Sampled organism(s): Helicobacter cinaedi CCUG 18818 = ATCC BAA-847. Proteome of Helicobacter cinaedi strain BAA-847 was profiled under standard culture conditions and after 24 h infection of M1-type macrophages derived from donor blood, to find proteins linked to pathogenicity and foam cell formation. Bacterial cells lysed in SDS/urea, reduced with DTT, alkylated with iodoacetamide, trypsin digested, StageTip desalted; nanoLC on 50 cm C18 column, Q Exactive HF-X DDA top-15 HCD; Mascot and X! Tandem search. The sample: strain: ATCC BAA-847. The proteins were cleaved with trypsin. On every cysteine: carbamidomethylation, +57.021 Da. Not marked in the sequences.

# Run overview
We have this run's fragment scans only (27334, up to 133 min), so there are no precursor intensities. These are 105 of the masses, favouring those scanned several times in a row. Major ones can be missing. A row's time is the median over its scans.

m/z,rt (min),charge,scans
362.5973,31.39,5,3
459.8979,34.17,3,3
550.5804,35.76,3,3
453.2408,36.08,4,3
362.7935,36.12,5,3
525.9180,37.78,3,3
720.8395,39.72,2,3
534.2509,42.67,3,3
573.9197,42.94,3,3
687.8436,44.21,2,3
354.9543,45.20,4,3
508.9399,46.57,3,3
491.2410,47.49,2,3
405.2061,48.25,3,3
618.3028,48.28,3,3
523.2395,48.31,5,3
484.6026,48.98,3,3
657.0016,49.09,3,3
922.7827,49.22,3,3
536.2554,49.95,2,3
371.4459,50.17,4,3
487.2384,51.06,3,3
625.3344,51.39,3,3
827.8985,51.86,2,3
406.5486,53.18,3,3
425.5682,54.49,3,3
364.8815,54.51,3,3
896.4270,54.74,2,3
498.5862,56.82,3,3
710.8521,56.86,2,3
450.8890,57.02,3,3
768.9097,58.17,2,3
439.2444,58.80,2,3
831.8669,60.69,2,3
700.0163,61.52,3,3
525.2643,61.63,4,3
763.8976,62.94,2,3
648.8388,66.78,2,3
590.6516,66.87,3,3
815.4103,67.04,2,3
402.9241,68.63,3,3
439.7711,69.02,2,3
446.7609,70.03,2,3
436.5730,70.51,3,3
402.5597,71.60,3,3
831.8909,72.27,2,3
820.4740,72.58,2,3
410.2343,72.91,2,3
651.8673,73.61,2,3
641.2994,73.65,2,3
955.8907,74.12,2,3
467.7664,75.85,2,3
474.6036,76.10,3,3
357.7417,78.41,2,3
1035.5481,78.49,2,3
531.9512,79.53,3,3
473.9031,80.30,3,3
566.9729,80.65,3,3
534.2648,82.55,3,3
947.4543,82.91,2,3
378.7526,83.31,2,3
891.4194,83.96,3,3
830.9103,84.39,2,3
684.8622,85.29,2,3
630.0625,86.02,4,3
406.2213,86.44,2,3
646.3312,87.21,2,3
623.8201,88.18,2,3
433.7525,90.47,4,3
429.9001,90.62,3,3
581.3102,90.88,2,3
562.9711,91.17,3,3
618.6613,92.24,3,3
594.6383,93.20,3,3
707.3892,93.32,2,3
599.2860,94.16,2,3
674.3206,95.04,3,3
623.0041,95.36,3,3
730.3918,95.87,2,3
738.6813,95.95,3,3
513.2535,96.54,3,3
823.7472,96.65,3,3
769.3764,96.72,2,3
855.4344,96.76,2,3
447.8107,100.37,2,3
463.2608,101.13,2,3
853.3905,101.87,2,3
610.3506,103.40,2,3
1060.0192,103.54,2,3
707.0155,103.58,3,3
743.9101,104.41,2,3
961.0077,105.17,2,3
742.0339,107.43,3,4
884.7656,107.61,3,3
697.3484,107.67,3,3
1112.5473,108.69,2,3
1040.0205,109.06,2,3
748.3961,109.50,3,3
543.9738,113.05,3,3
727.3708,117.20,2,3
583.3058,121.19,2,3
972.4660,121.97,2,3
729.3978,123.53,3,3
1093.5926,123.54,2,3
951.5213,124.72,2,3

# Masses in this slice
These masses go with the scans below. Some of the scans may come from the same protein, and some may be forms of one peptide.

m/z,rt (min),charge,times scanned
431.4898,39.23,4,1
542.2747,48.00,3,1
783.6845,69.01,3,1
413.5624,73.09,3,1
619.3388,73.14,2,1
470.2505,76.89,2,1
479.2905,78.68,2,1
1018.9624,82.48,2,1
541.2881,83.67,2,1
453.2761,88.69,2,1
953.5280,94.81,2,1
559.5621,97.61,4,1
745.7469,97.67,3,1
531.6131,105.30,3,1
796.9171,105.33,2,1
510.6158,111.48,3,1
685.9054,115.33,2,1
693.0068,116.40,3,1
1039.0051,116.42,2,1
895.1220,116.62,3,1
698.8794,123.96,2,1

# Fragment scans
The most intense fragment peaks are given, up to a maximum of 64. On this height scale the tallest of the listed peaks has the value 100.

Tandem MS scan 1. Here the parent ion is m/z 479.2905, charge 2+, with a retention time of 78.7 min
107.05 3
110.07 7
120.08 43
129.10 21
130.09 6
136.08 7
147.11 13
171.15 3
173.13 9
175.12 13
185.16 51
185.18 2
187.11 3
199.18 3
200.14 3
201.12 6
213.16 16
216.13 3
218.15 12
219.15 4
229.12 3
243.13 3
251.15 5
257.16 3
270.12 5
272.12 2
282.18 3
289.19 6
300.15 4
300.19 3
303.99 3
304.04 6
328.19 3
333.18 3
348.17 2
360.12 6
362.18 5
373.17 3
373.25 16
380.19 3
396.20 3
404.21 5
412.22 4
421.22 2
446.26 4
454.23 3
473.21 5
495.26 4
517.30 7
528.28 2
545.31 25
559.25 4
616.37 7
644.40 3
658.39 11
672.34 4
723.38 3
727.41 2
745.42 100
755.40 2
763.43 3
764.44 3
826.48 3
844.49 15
Peak assignments: int(SL-CO) = 173.13, y1 = 175.12, a2 = 185.16, int(VS) = 187.11, int(SL) = 201.12, b2 = 213.16, y2-NH3 = 257.16, int(GDV) = 272.12, b3-H2O = 282.18, b3 = 300.19, int(SLGD) = 373.17, y3 = 373.25, y5-NH3 = 528.28, y5 = 545.31, y6 = 658.39, y7-H2O = 727.41, y7 = 745.42, y8-H2O = 826.48, y8 = 844.49
Peptide candidates:
* IVSLGDVVR, probability 0.99
Likely interfering peptide: KAPDM[Oxidation]IFVIDAAK (3+), giving y1 = 147.11, b2 = 200.14, y2 = 218.15, y3 = 289.19, y4 = 404.21, b4 = 412.22, y5 = 517.30, b5 = 559.25, y6 = 616.37, b6 = 672.34, y7 = 763.43

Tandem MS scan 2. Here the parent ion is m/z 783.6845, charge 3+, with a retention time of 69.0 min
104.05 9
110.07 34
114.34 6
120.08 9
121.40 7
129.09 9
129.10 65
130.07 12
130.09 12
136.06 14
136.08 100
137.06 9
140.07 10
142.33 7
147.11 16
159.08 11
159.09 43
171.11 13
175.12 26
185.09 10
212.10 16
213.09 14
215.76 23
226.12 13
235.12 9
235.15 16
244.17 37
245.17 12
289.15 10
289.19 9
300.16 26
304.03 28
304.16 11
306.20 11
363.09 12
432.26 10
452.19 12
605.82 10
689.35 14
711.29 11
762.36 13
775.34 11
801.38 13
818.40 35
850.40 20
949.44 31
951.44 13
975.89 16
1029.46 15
Peak assignments: -
Peptide candidates: no confident match

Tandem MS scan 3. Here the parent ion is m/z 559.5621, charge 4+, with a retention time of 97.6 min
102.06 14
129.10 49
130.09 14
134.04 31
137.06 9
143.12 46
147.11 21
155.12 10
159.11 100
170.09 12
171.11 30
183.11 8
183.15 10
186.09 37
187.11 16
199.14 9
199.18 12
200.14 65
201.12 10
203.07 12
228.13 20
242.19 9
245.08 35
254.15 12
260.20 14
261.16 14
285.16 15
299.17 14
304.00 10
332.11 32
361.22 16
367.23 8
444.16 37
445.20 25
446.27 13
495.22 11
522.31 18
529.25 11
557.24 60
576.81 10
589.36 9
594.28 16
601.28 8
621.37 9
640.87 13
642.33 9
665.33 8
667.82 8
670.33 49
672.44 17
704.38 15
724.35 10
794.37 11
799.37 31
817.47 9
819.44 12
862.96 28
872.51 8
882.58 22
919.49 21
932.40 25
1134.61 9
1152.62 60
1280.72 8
Peak assignments: immonium E = 102.06, y1-H2O = 129.10, y1-NH3 = 130.09, a2 = 143.12, y1 = 147.11, b2 = 171.11, y2-H2O = 242.19, y2 = 260.20, b3 = 285.16, int(ANI) = 299.17, int(SDE) = 332.11, int(HIDE) = 495.22, y10 2+ = 576.81, y5 = 589.36, y11 2+ = 640.87, y6 = 704.38, y7 = 817.47, y14 2+ = 819.44, y15 2+ = 862.96, y16 2+ = 919.49, y10-H2O = 1134.61, y10 = 1152.62, y11 = 1280.72
Peptide candidates:
* VANILSDEIKPTHIDESLLK, probability 0.99

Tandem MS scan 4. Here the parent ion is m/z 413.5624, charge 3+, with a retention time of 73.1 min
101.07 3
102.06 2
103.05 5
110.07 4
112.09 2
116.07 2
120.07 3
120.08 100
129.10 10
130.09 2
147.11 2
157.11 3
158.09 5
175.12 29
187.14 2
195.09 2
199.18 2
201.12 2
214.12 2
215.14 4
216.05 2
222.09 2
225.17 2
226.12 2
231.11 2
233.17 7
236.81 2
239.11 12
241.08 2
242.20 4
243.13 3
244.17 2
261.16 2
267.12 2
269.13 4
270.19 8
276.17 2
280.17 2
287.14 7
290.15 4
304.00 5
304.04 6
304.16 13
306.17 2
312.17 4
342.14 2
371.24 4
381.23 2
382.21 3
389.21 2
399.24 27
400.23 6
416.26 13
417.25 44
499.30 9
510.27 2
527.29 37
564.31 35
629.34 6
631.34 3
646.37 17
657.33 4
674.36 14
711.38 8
Peak assignments: immonium Q = 101.07, immonium E = 102.06, immonium R-NH3 = 112.09, immonium F = 120.08, y1-H2O = 157.11, y1-NH3 = 158.09, y1 = 175.12, int(IE-CO) = 215.14, int(FI-CO) = 233.17, a2 = 242.20, int(IE) = 243.13, int(FI) = 261.16, b2 = 270.19, y2-NH3 = 287.14, y2 = 304.16, a3 = 371.24, b3-H2O = 381.23, b3-NH3 = 382.21, b3 = 399.24, y3 = 417.25, a4 = 499.30, b4-NH3 = 510.27, b4 = 527.29, y4 = 564.31, a5 = 646.37, b5-NH3 = 657.33, b5 = 674.36, y5 = 711.38
Peptide candidates:
* RIEQFFIER via the M+1 peak, probability 0.99

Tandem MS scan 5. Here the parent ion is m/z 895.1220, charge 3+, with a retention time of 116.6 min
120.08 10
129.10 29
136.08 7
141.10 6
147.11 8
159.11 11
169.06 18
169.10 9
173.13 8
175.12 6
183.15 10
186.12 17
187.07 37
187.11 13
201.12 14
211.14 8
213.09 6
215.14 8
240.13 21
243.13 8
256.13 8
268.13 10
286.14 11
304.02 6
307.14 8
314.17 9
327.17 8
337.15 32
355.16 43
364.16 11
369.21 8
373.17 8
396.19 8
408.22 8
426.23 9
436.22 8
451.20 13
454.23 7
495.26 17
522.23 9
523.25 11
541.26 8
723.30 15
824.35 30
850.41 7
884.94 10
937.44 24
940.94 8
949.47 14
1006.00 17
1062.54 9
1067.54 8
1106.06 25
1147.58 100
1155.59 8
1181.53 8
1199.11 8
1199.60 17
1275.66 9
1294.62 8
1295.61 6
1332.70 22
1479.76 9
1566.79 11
Peak assignments: -
Peptide candidates: unknown

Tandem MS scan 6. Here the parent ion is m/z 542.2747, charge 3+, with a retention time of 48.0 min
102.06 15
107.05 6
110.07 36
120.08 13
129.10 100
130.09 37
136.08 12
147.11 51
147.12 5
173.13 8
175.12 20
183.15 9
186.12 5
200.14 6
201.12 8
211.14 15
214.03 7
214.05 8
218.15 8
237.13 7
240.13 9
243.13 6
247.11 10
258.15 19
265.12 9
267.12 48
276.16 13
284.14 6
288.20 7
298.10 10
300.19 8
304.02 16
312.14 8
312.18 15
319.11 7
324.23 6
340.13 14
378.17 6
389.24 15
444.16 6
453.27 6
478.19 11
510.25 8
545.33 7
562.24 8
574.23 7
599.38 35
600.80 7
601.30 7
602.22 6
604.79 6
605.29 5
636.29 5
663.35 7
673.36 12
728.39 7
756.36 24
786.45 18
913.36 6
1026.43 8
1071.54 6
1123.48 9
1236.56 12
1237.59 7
Peak assignments: -
Peptide candidates: none found

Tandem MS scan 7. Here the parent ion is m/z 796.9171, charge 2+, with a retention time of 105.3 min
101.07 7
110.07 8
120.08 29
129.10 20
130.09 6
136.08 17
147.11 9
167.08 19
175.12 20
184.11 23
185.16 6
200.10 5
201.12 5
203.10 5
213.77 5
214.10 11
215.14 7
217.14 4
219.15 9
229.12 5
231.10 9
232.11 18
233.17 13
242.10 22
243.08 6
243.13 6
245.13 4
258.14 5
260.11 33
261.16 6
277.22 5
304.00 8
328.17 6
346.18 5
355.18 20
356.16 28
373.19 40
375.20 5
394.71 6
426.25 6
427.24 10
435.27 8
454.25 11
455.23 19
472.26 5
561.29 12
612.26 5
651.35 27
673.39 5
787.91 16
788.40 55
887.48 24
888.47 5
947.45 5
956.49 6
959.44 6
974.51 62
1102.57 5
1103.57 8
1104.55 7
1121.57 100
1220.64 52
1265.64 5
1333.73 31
Peak assignments: a1 = 101.07, immonium H = 110.07, immonium F = 120.08, y1 = 175.12, int(ML-CO) = 217.14, a2 = 232.11, int(FL-CO) = 233.17, b2-H2O = 242.10, b2-NH3 = 243.08, int(ML) = 245.13, b2 = 260.11, int(FL) = 261.16, b3-H2O = 355.18, b3-NH3 = 356.16, b3 = 373.19, y6 2+ = 394.71, y3 = 435.27, b4-H2O = 454.25, b4-NH3 = 455.23, b4 = 472.26, y9 2+ = 561.29, y5 = 651.35, precursor-H2O 2+ = 787.91, y6 = 788.40, y7 = 887.48, y8-H2O = 956.49, y8 = 974.51, y9-H2O = 1103.57, y9-NH3 = 1104.55, y9 = 1121.57, y10 = 1220.64, y11 = 1333.73
Peptide candidates:
* QMLVFSVHSEFLR, probability 0.99

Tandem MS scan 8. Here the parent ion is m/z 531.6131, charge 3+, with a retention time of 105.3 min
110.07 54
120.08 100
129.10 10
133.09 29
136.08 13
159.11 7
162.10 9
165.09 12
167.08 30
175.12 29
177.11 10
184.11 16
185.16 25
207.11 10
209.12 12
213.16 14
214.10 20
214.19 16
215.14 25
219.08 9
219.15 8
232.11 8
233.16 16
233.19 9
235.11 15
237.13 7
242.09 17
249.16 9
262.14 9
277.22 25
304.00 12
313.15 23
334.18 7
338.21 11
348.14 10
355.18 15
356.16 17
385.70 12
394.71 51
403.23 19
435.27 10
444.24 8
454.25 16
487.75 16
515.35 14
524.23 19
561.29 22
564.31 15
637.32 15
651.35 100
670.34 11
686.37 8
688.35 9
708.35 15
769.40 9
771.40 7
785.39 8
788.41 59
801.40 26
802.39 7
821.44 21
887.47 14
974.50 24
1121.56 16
Same neutral mass as scan 7, at another charge and at about the same time. The peaks in common include scan 7's y3, y5, y6, y6 2+, y7, y8, y9 and y9 2+.
Peak assignments: immonium H = 110.07, immonium F = 120.08, y1 = 175.12, int(LV-CO) = 185.16, int(FS-CO) = 207.11, int(LV) = 213.16, a2 = 232.11, int(FS) = 235.11, int(VH) = 237.13, b2-H2O = 242.09, int(VFS) = 334.18, b3-H2O = 355.18, b3-NH3 = 356.16, y6-H2O 2+ = 385.70, y6 2+ = 394.71, y3 = 435.27, y7 2+ = 444.24, b4-H2O = 454.25, y8 2+ = 487.75, y9 2+ = 561.29, y4 = 564.31, y5 = 651.35, b6-H2O = 688.35, y6 = 788.41, y7 = 887.47, y8 = 974.50, y9 = 1121.56
Peptide candidates:
* QMLVFSVHSEFLR, probability 0.99

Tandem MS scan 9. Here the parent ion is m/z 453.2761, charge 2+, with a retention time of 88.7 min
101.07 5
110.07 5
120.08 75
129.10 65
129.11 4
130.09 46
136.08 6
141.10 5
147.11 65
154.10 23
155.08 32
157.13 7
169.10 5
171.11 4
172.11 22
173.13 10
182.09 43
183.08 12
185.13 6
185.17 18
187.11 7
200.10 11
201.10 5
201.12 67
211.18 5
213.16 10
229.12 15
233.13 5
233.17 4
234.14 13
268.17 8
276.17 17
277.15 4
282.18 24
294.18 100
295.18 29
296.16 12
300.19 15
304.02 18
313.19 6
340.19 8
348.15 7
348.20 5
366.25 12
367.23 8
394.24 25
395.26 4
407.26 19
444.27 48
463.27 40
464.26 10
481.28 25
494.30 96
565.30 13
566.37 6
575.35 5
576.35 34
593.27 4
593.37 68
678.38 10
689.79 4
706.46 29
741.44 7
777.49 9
Peak assignments: a1 = 101.07, immonium F = 120.08, y1-H2O = 129.10, y1-NH3 = 130.09, y1 = 147.11, int(AL-CO) = 157.13, int(VS-H2O) = 169.10, a2 = 172.11, int(SL-CO) = 173.13, b2-H2O = 182.09, b2-NH3 = 183.08, int(AL) = 185.13, int(LV-CO) = 185.17, int(VS) = 187.11, b2 = 200.10, int(SL) = 201.12, int(LV) = 213.16, y2-H2O = 276.17, y2-NH3 = 277.15, int(LVS-H2O) = 282.18, y2 = 294.18, b3-H2O = 295.18, b3-NH3 = 296.16, int(LVS) = 300.19, b3 = 313.19, int(SLF) = 348.20, b4-H2O = 394.24, y3 = 407.26, precursor-H2O 2+ = 444.27, b5-H2O = 481.28, y4 = 494.30, y5-H2O = 575.35, y5 = 593.37, y6 = 706.46, b7-H2O = 741.44, y7 = 777.49
Peptide candidates:
* QALVSLFK, probability 0.99

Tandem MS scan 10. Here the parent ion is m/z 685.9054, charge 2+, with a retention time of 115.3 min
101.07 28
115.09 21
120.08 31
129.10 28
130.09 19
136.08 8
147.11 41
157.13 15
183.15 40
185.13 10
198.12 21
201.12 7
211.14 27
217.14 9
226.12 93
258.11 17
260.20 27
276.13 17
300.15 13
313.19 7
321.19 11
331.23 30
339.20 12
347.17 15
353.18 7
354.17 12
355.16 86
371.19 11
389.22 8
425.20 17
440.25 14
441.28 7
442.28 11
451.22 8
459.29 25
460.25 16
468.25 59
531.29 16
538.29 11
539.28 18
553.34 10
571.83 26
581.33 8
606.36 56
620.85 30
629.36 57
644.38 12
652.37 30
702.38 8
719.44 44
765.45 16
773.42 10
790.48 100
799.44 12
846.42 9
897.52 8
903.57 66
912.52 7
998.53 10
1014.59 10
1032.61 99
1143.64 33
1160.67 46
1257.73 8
Peak assignments: immonium Q = 101.07, immonium F = 120.08, y1-H2O = 129.10, y1-NH3 = 130.09, y1 = 147.11, int(IA-CO) = 157.13, a2 = 183.15, int(IA) = 185.13, int(PQ-CO) = 198.12, b2 = 211.14, int(PQ) = 226.12, int(QE) = 258.11, y2 = 260.20, int(FQ) = 276.13, int(QAL) = 313.19, b3-H2O = 321.19, y3 = 331.23, b3 = 339.20, int(FQA) = 347.17, int(QEI-H2O) = 353.18, int(PQE) = 355.16, int(QEI) = 371.19, int(LFQ) = 389.22, a4 = 440.25, y4-H2O = 441.28, b4-NH3 = 451.22, y4 = 459.29, b4 = 468.25, int(PQEIA) = 539.28, a5 = 553.34, y10-H2O 2+ = 571.83, b5 = 581.33, y5 = 606.36, y11-NH3 2+ = 620.85, y11 2+ = 629.36, b6 = 652.37, y6 = 719.44, b7 = 765.45, y7 = 790.48, y8 = 903.57, b8 = 912.52, y9-H2O = 1014.59, y9 = 1032.61, y10-NH3 = 1143.64, y10 = 1160.67
Peptide candidates:
* LPQEIALFQALK, probability 0.99

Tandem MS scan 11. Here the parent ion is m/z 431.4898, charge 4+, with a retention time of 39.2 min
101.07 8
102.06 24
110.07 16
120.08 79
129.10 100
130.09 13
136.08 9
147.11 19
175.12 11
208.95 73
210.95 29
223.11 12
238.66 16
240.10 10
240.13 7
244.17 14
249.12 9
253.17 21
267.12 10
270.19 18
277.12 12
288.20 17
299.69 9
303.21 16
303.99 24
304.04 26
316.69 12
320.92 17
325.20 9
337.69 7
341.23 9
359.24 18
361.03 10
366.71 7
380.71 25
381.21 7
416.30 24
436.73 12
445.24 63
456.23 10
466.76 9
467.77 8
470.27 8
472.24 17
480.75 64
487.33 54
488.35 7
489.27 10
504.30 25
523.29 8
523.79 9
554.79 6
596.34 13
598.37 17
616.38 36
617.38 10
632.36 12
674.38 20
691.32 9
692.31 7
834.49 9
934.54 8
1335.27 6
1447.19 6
Peak assignments: immonium Q = 101.07, immonium E = 102.06, immonium H = 110.07, immonium F = 120.08, y1-H2O = 129.10, y1-NH3 = 130.09, y1 = 147.11, b3-H2O 2+ = 175.12, y4 2+ = 244.17, int(FE-CO) = 249.12, b2-NH3 = 253.17, b2 = 270.19, int(FE) = 277.12, y5-H2O 2+ = 299.69, y2 = 303.21, b5 2+ = 316.69, int(AIR) = 341.23, b6 2+ = 380.71, y3 = 416.30, b7-NH3 2+ = 436.73, b7 2+ = 445.24, int(EAIR) = 470.27, b8-NH3 2+ = 472.24, b8 2+ = 480.75, y4 = 487.33, b4 = 504.30, y5-H2O = 598.37, y5 = 616.38, b5 = 632.36, y7 = 834.49
Peptide candidates:
* LRPHQQEAFEAIRK, probability 0.99

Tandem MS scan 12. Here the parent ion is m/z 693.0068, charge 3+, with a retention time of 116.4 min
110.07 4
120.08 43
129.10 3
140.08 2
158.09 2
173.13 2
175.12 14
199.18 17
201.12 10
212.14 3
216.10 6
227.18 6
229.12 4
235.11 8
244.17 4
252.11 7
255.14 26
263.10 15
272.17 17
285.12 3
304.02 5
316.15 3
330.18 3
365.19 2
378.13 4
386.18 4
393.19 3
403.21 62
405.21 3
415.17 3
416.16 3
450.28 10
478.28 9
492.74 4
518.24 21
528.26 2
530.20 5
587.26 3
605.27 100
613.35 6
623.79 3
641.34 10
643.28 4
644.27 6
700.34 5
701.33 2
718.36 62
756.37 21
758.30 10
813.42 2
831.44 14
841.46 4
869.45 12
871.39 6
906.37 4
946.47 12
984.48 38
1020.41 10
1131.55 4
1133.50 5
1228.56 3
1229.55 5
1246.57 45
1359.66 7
Peak assignments: immonium H = 110.07, immonium F = 120.08, y1-NH3 = 158.09, int(LS-CO) = 173.13, y1 = 175.12, a2 = 199.18, int(LS) = 201.12, b2 = 227.18, int(DL) = 229.12, int(DF-CO) = 235.11, int(NH) = 252.11, y2-NH3 = 255.14, int(DF) = 263.10, y2 = 272.17, int(LSD) = 316.15, int(INH) = 365.19, int(DFD) = 378.13, y3-NH3 = 386.18, y3 = 403.21, int(NHY) = 415.17, int(HYD) = 416.16, a4 = 450.28, b4 = 478.28, b8 2+ = 492.74, y4 = 518.24, int(INHY) = 528.26, int(NHYD) = 530.20, y5-H2O = 587.26, y5 = 605.27, a5 = 613.35, b10 2+ = 623.79, b5 = 641.34, y6-H2O = 700.34, y6-NH3 = 701.33, y6 = 718.36, b6 = 756.37, y7-H2O = 813.42, y7 = 831.44, a7 = 841.46, b7 = 869.45, y8 = 946.47, b8 = 984.48, b9 = 1131.55, b10-H2O = 1228.56, b10-NH3 = 1229.55, b10 = 1246.57, b11 = 1359.66
Peptide candidates:
* IINHYDLDFDLLSDMPR, probability 0.99

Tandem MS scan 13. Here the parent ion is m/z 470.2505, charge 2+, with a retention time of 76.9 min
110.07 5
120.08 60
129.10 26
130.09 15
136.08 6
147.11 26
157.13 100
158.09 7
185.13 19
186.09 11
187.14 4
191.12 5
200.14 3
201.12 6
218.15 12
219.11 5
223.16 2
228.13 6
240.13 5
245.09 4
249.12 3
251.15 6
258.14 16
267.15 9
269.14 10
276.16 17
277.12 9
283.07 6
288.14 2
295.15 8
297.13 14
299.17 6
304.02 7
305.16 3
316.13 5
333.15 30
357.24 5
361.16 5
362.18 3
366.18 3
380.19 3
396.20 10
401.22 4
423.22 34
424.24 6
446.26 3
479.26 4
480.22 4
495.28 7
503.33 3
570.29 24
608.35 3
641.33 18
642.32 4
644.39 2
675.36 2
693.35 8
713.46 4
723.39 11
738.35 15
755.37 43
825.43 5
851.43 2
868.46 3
Peak assignments: immonium F = 120.08, y1-H2O = 129.10, y1-NH3 = 130.09, y1 = 147.11, a2 = 157.13, int(NA-CO) = 158.09, b2 = 185.13, int(NA) = 186.09, int(AF-CO) = 191.12, int(LN-CO) = 200.14, int(AF) = 219.11, int(LN) = 228.13, int(FE-CO) = 249.12, y2-H2O = 258.14, int(FF-CO) = 267.15, y2 = 276.16, int(FE) = 277.12, int(FF) = 295.15, b3 = 299.17, int(NAF) = 333.15, int(AFF) = 366.18, y3 = 423.22, y4 = 570.29, y5 = 641.33, y6-NH3 = 738.35, y6 = 755.37, y7-NH3 = 851.43, y7 = 868.46
Peptide candidates:
* ALNAFFEK, probability 0.99

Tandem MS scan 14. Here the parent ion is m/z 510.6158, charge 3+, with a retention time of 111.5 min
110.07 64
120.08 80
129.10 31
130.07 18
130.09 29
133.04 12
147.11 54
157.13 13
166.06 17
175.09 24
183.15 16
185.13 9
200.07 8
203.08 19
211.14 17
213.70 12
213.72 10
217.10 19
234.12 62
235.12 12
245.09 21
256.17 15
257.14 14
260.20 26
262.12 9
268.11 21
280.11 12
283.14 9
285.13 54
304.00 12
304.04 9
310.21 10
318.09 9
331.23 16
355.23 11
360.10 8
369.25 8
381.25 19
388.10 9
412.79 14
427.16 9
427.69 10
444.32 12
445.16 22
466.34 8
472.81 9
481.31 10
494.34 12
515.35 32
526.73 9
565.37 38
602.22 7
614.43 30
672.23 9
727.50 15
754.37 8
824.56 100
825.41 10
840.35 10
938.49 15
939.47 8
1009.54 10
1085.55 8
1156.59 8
Peak assignments: immonium H = 110.07, immonium F = 120.08, y1-H2O = 129.10, y1-NH3 = 130.09, immonium C(cam) = 133.04, y1 = 147.11, int(AL-CO) = 157.13, int(PL-CO) = 183.15, int(AL) = 185.13, int(PL) = 211.14, a2 = 234.12, int(HP) = 235.12, b2-NH3 = 245.09, int(ALA) = 256.17, int(FH-CO) = 257.14, y2 = 260.20, b2 = 262.12, int(FH) = 285.13, int(PLV) = 310.21, y3 = 331.23, int(VALA) = 355.23, int(ALAI) = 369.25, int(PLVA) = 381.25, y8 2+ = 412.79, y4 = 444.32, int(CFH) = 445.16, y9 2+ = 481.31, int(PLVAL) = 494.34, y5 = 515.35, int(PLVALA) = 565.37, y6 = 614.43, y7 = 727.50, y8 = 824.56
Peptide candidates:
* NFCFHPLVALAIK, probability 0.99

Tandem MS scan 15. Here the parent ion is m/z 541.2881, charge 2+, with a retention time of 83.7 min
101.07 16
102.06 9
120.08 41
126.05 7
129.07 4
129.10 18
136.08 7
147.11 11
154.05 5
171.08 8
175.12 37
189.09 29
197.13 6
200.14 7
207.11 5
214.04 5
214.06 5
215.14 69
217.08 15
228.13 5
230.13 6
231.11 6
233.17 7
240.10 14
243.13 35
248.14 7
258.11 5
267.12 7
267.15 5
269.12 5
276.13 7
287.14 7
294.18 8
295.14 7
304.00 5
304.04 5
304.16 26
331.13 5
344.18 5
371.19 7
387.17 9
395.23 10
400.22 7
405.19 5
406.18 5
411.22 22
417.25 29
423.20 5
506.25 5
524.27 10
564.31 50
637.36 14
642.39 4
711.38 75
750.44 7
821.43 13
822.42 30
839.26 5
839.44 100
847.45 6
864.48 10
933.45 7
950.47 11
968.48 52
Peak assignments: immonium Q = 101.07, immonium E = 102.06, immonium F = 120.08, y1 = 175.12, a2 = 215.14, int(EQ-H2O) = 240.10, b2 = 243.13, int(QF-CO) = 248.14, int(EQ) = 258.11, int(FF-CO) = 267.15, int(QF) = 276.13, y2-NH3 = 287.14, int(FF) = 295.14, y2 = 304.16, b3 = 371.19, y3-NH3 = 400.22, y6-H2O 2+ = 411.22, y3 = 417.25, int(QFF) = 423.20, y4 = 564.31, y5 = 711.38, y6-H2O = 821.43, y6-NH3 = 822.42, y6 = 839.44, y7-H2O = 950.47, y7 = 968.48
Peptide candidates:
* IEQFFIER, probability 0.99

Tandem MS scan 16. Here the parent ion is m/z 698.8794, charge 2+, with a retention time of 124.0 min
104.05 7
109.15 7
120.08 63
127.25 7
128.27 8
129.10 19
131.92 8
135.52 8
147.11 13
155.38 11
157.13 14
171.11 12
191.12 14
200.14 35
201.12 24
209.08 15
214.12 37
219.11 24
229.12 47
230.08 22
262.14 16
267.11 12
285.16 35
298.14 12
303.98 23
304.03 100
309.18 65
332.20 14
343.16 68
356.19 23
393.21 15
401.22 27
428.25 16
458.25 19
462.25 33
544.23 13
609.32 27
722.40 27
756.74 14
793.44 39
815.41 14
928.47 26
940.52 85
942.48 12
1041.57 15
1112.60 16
Peak assignments: immonium F = 120.08, y1-H2O = 129.10, y1 = 147.11, a2 = 201.12, b2 = 229.12, y2 = 262.14, b3 = 343.16, y4 = 462.25, y5 = 609.32, y6 = 722.40, y7 = 793.44, y8 = 940.52
Peptide candidates:
* LDNIFALFSIDK via the M+1 peak, probability 0.99

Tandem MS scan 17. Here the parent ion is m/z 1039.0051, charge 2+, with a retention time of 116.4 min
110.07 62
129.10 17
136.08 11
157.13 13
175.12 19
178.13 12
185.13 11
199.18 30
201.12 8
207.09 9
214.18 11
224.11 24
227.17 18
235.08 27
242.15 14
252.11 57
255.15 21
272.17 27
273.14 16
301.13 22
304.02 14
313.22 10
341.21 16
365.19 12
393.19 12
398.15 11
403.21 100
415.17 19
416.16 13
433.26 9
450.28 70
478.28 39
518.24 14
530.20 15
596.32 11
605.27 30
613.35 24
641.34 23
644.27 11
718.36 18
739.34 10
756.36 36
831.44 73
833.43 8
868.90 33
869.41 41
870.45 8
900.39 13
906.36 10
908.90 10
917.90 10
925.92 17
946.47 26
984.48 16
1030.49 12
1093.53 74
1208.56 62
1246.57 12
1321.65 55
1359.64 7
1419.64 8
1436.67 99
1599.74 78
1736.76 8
The same neutral mass as scan 12, at another charge and at about the same time. The peaks in common include scan 12's y1, y2, y3, y4, y5, y6, y7 and y8.
Peak assignments: immonium H = 110.07, immonium Y = 136.08, y1 = 175.12, a2 = 199.18, int(LS) = 201.12, int(NH-CO) = 224.11, b2 = 227.17, int(NH) = 252.11, y2-NH3 = 255.15, y2 = 272.17, int(HY-CO) = 273.14, int(HY) = 301.13, a3 = 313.22, b3 = 341.21, int(INH) = 365.19, y3 = 403.21, int(NHY) = 415.17, int(HYD) = 416.16, a4 = 450.28, b4 = 478.28, y4 = 518.24, int(NHYD) = 530.20, y5 = 605.27, a5 = 613.35, b5 = 641.34, y6 = 718.36, b6-NH3 = 739.34, b6 = 756.36, y7 = 831.44, y14 2+ = 868.90, y15 2+ = 925.92, y8 = 946.47, b8 = 984.48, precursor-NH3 2+ = 1030.49, y9 = 1093.53, y10 = 1208.56, b10 = 1246.57, y11 = 1321.65, y12-NH3 = 1419.64, y12 = 1436.67, y13 = 1599.74
Peptide candidates:
* IINHYDLDFDLLSDMPR, probability 0.99

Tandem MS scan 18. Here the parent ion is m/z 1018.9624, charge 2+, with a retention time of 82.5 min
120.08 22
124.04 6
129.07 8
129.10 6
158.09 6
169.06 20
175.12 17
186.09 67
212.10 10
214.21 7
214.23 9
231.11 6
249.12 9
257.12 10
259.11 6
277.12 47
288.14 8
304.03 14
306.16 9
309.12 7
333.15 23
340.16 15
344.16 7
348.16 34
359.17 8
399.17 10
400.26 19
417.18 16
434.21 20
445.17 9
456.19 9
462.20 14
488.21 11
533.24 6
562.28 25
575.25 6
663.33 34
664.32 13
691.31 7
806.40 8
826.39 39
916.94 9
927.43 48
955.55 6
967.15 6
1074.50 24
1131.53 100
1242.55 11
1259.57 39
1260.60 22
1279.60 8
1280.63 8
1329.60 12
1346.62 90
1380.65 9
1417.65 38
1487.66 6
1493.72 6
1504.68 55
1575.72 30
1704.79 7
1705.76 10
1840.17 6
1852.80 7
Peak assignments: immonium F = 120.08, a2 = 158.09, b2-NH3 = 169.06, y1 = 175.12, b2 = 186.09, int(FT-H2O) = 231.11, int(FT) = 249.12, int(QQ) = 257.12, int(FE-H2O) = 259.11, int(FE) = 277.12, y2 = 306.16, b3 = 333.15, int(ASQG) = 344.16, int(FEA) = 348.16, y3 = 434.21, b4-NH3 = 445.17, b4 = 462.20, b5 = 533.24, y4 = 562.28, y5 = 663.33, b7 = 691.31, y6 = 826.39, y7 = 927.43, y8 = 1074.50, y9 = 1131.53, y10-NH3 = 1242.55, y10 = 1259.57, y11-NH3 = 1329.60, y11 = 1346.62, y12 = 1417.65, y13-NH3 = 1487.66, y13 = 1504.68, y14 = 1575.72
Peptide candidates:
* GQFEASASQGFTYTQQMR, probability 0.99

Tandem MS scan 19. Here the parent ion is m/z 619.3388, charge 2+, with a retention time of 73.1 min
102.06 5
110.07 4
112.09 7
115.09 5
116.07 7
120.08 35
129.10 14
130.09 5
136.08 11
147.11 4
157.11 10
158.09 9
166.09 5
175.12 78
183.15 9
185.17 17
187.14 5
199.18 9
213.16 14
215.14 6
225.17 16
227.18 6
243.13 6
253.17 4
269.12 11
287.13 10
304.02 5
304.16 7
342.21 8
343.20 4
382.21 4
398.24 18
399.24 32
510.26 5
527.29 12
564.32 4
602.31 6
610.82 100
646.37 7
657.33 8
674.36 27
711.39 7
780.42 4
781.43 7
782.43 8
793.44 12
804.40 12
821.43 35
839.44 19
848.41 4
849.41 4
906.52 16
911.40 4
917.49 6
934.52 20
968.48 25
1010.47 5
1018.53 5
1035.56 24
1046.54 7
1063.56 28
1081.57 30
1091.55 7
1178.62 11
Against scan 15, the neutral mass is about 156.10 Da heavier. Shared peaks include that scan's y1, y2, y4, y5, y6 and y7. Moved by the same mass: scan 15's b2 to 399.24 (b3 here), b3 to 527.29 (b4 here).
Peak assignments: immonium E = 102.06, immonium R-NH3 = 112.09, immonium F = 120.08, y1-H2O = 157.11, y1-NH3 = 158.09, y1 = 175.12, int(IE-CO) = 215.14, int(IE) = 243.13, b2-NH3 = 253.17, y2-NH3 = 287.13, y2 = 304.16, b3-NH3 = 382.21, b3 = 399.24, b4-NH3 = 510.26, b4 = 527.29, y4 = 564.32, precursor-NH3 2+ = 610.82, a5 = 646.37, b5-NH3 = 657.33, b5 = 674.36, y5 = 711.39, a6 = 793.44, b6-NH3 = 804.40, b6 = 821.43, y6 = 839.44, a7 = 906.52, b7-NH3 = 917.49, b7 = 934.52, y7 = 968.48, a8 = 1035.56, b8-NH3 = 1046.54, b8 = 1063.56, y8 = 1081.57
Peptide candidates:
* RIEQFFIER, probability 0.99

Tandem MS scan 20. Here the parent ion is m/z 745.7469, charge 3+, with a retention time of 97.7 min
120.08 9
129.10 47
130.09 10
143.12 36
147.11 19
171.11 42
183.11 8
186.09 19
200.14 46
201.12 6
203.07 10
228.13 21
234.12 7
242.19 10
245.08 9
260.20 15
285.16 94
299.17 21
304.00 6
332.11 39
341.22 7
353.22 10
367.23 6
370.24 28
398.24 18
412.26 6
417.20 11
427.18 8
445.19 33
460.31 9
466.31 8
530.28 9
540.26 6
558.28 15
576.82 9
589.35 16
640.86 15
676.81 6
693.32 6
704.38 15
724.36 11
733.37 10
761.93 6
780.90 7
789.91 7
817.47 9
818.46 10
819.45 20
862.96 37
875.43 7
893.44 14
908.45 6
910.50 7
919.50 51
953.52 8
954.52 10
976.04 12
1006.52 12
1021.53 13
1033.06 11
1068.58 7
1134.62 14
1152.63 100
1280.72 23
The same neutral mass as scan 3, at another charge and at about the same time. Recurring here: scan 3's y7, y10, y10 2+, y11, y11 2+, y14 2+, y15 2+ and y16 2+.
Peak assignments: y1-H2O = 129.10, y1-NH3 = 130.09, a2 = 143.12, y1 = 147.11, b2 = 171.11, int(LS-H2O) = 183.11, int(AN) = 186.09, int(NI-CO) = 200.14, int(LS) = 201.12, int(SD) = 203.07, int(NI) = 228.13, y2-H2O = 242.19, int(DE) = 245.08, y2 = 260.20, b3 = 285.16, int(ANI) = 299.17, int(SDE) = 332.11, int(NIL) = 341.22, a4 = 370.24, b4 = 398.24, int(ANIL) = 412.26, int(LSDE) = 445.19, y4 = 460.31, y10 2+ = 576.82, y5 = 589.35, y11 2+ = 640.86, int(PTHIDE) = 693.32, y6 = 704.38, y13 2+ = 761.93, y7 = 817.47, y14 2+ = 819.45, y15 2+ = 862.96, y16-H2O 2+ = 910.50, y16 2+ = 919.50, y8 = 954.52, y17 2+ = 976.04, y18 2+ = 1033.06, y19 2+ = 1068.58, y10-H2O = 1134.62, y10 = 1152.63, y11 = 1280.72
Peptide candidates:
* VANILSDEIKPTHIDESLLK, probability 0.99

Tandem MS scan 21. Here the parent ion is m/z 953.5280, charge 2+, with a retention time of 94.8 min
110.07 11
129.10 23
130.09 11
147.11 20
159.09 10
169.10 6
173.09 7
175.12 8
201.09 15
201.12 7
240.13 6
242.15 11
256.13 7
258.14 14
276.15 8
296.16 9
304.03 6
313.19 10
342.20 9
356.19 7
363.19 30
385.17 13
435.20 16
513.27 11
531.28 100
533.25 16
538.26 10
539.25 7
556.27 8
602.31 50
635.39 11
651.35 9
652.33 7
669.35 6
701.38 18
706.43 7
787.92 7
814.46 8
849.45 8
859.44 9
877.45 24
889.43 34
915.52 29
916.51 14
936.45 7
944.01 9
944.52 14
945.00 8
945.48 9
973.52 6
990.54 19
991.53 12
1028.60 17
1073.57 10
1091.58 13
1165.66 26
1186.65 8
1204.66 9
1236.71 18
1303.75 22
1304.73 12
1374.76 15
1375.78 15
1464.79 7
Peak assignments: -
Peptide candidates: unidentified

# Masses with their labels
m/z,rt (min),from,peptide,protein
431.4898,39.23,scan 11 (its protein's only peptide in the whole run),LRPHQQEAFEAIRK,Uncharacterized protein (A0AAI8MIW3) (rests on one peptide)
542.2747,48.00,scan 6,unassigned,-
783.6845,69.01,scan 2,unassigned,-
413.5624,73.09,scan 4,RIEQFFIER via the M+1 peak,glyS
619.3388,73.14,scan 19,RIEQFFIER,glyS
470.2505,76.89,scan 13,ALNAFFEK,glyS
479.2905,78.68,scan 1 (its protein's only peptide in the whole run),IVSLGDVVR,Glycosyltransferase family 9 protein (A0ABN0BDZ0) (rests on one peptide)
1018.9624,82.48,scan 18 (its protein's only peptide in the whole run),GQFEASASQGFTYTQQMR,Amino acid ABC transporter permease protein (A0AAI8QGW5) (rests on one peptide)
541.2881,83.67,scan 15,IEQFFIER,glyS
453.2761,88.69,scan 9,QALVSLFK,glyS
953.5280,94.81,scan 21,unassigned,-
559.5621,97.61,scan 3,VANILSDEIKPTHIDESLLK,glyS
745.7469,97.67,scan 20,VANILSDEIKPTHIDESLLK,glyS
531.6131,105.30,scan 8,QMLVFSVHSEFLR,glyS
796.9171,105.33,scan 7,QMLVFSVHSEFLR,glyS
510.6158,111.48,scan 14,NFCFHPLVALAIK,glyS
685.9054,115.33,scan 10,LPQEIALFQALK,glyS
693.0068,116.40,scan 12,IINHYDLDFDLLSDMPR,glyS
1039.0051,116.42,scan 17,IINHYDLDFDLLSDMPR,glyS
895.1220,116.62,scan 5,unassigned,-
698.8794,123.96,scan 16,LDNIFALFSIDK via the M+1 peak,glyS

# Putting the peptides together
- Scans 3, 4, 7, 8, 9, 10, 12, 13, 14, 15, 16, 17, 19 and 20: 10 peptides of Glycine--tRNA ligase beta subunit (glyS, A0AAI8MLD1). These scans cover residues 432-444, 471-482, 503-519, 533-541, 578-585, 589-596, 598-629 and 675-687 of its 696 residues.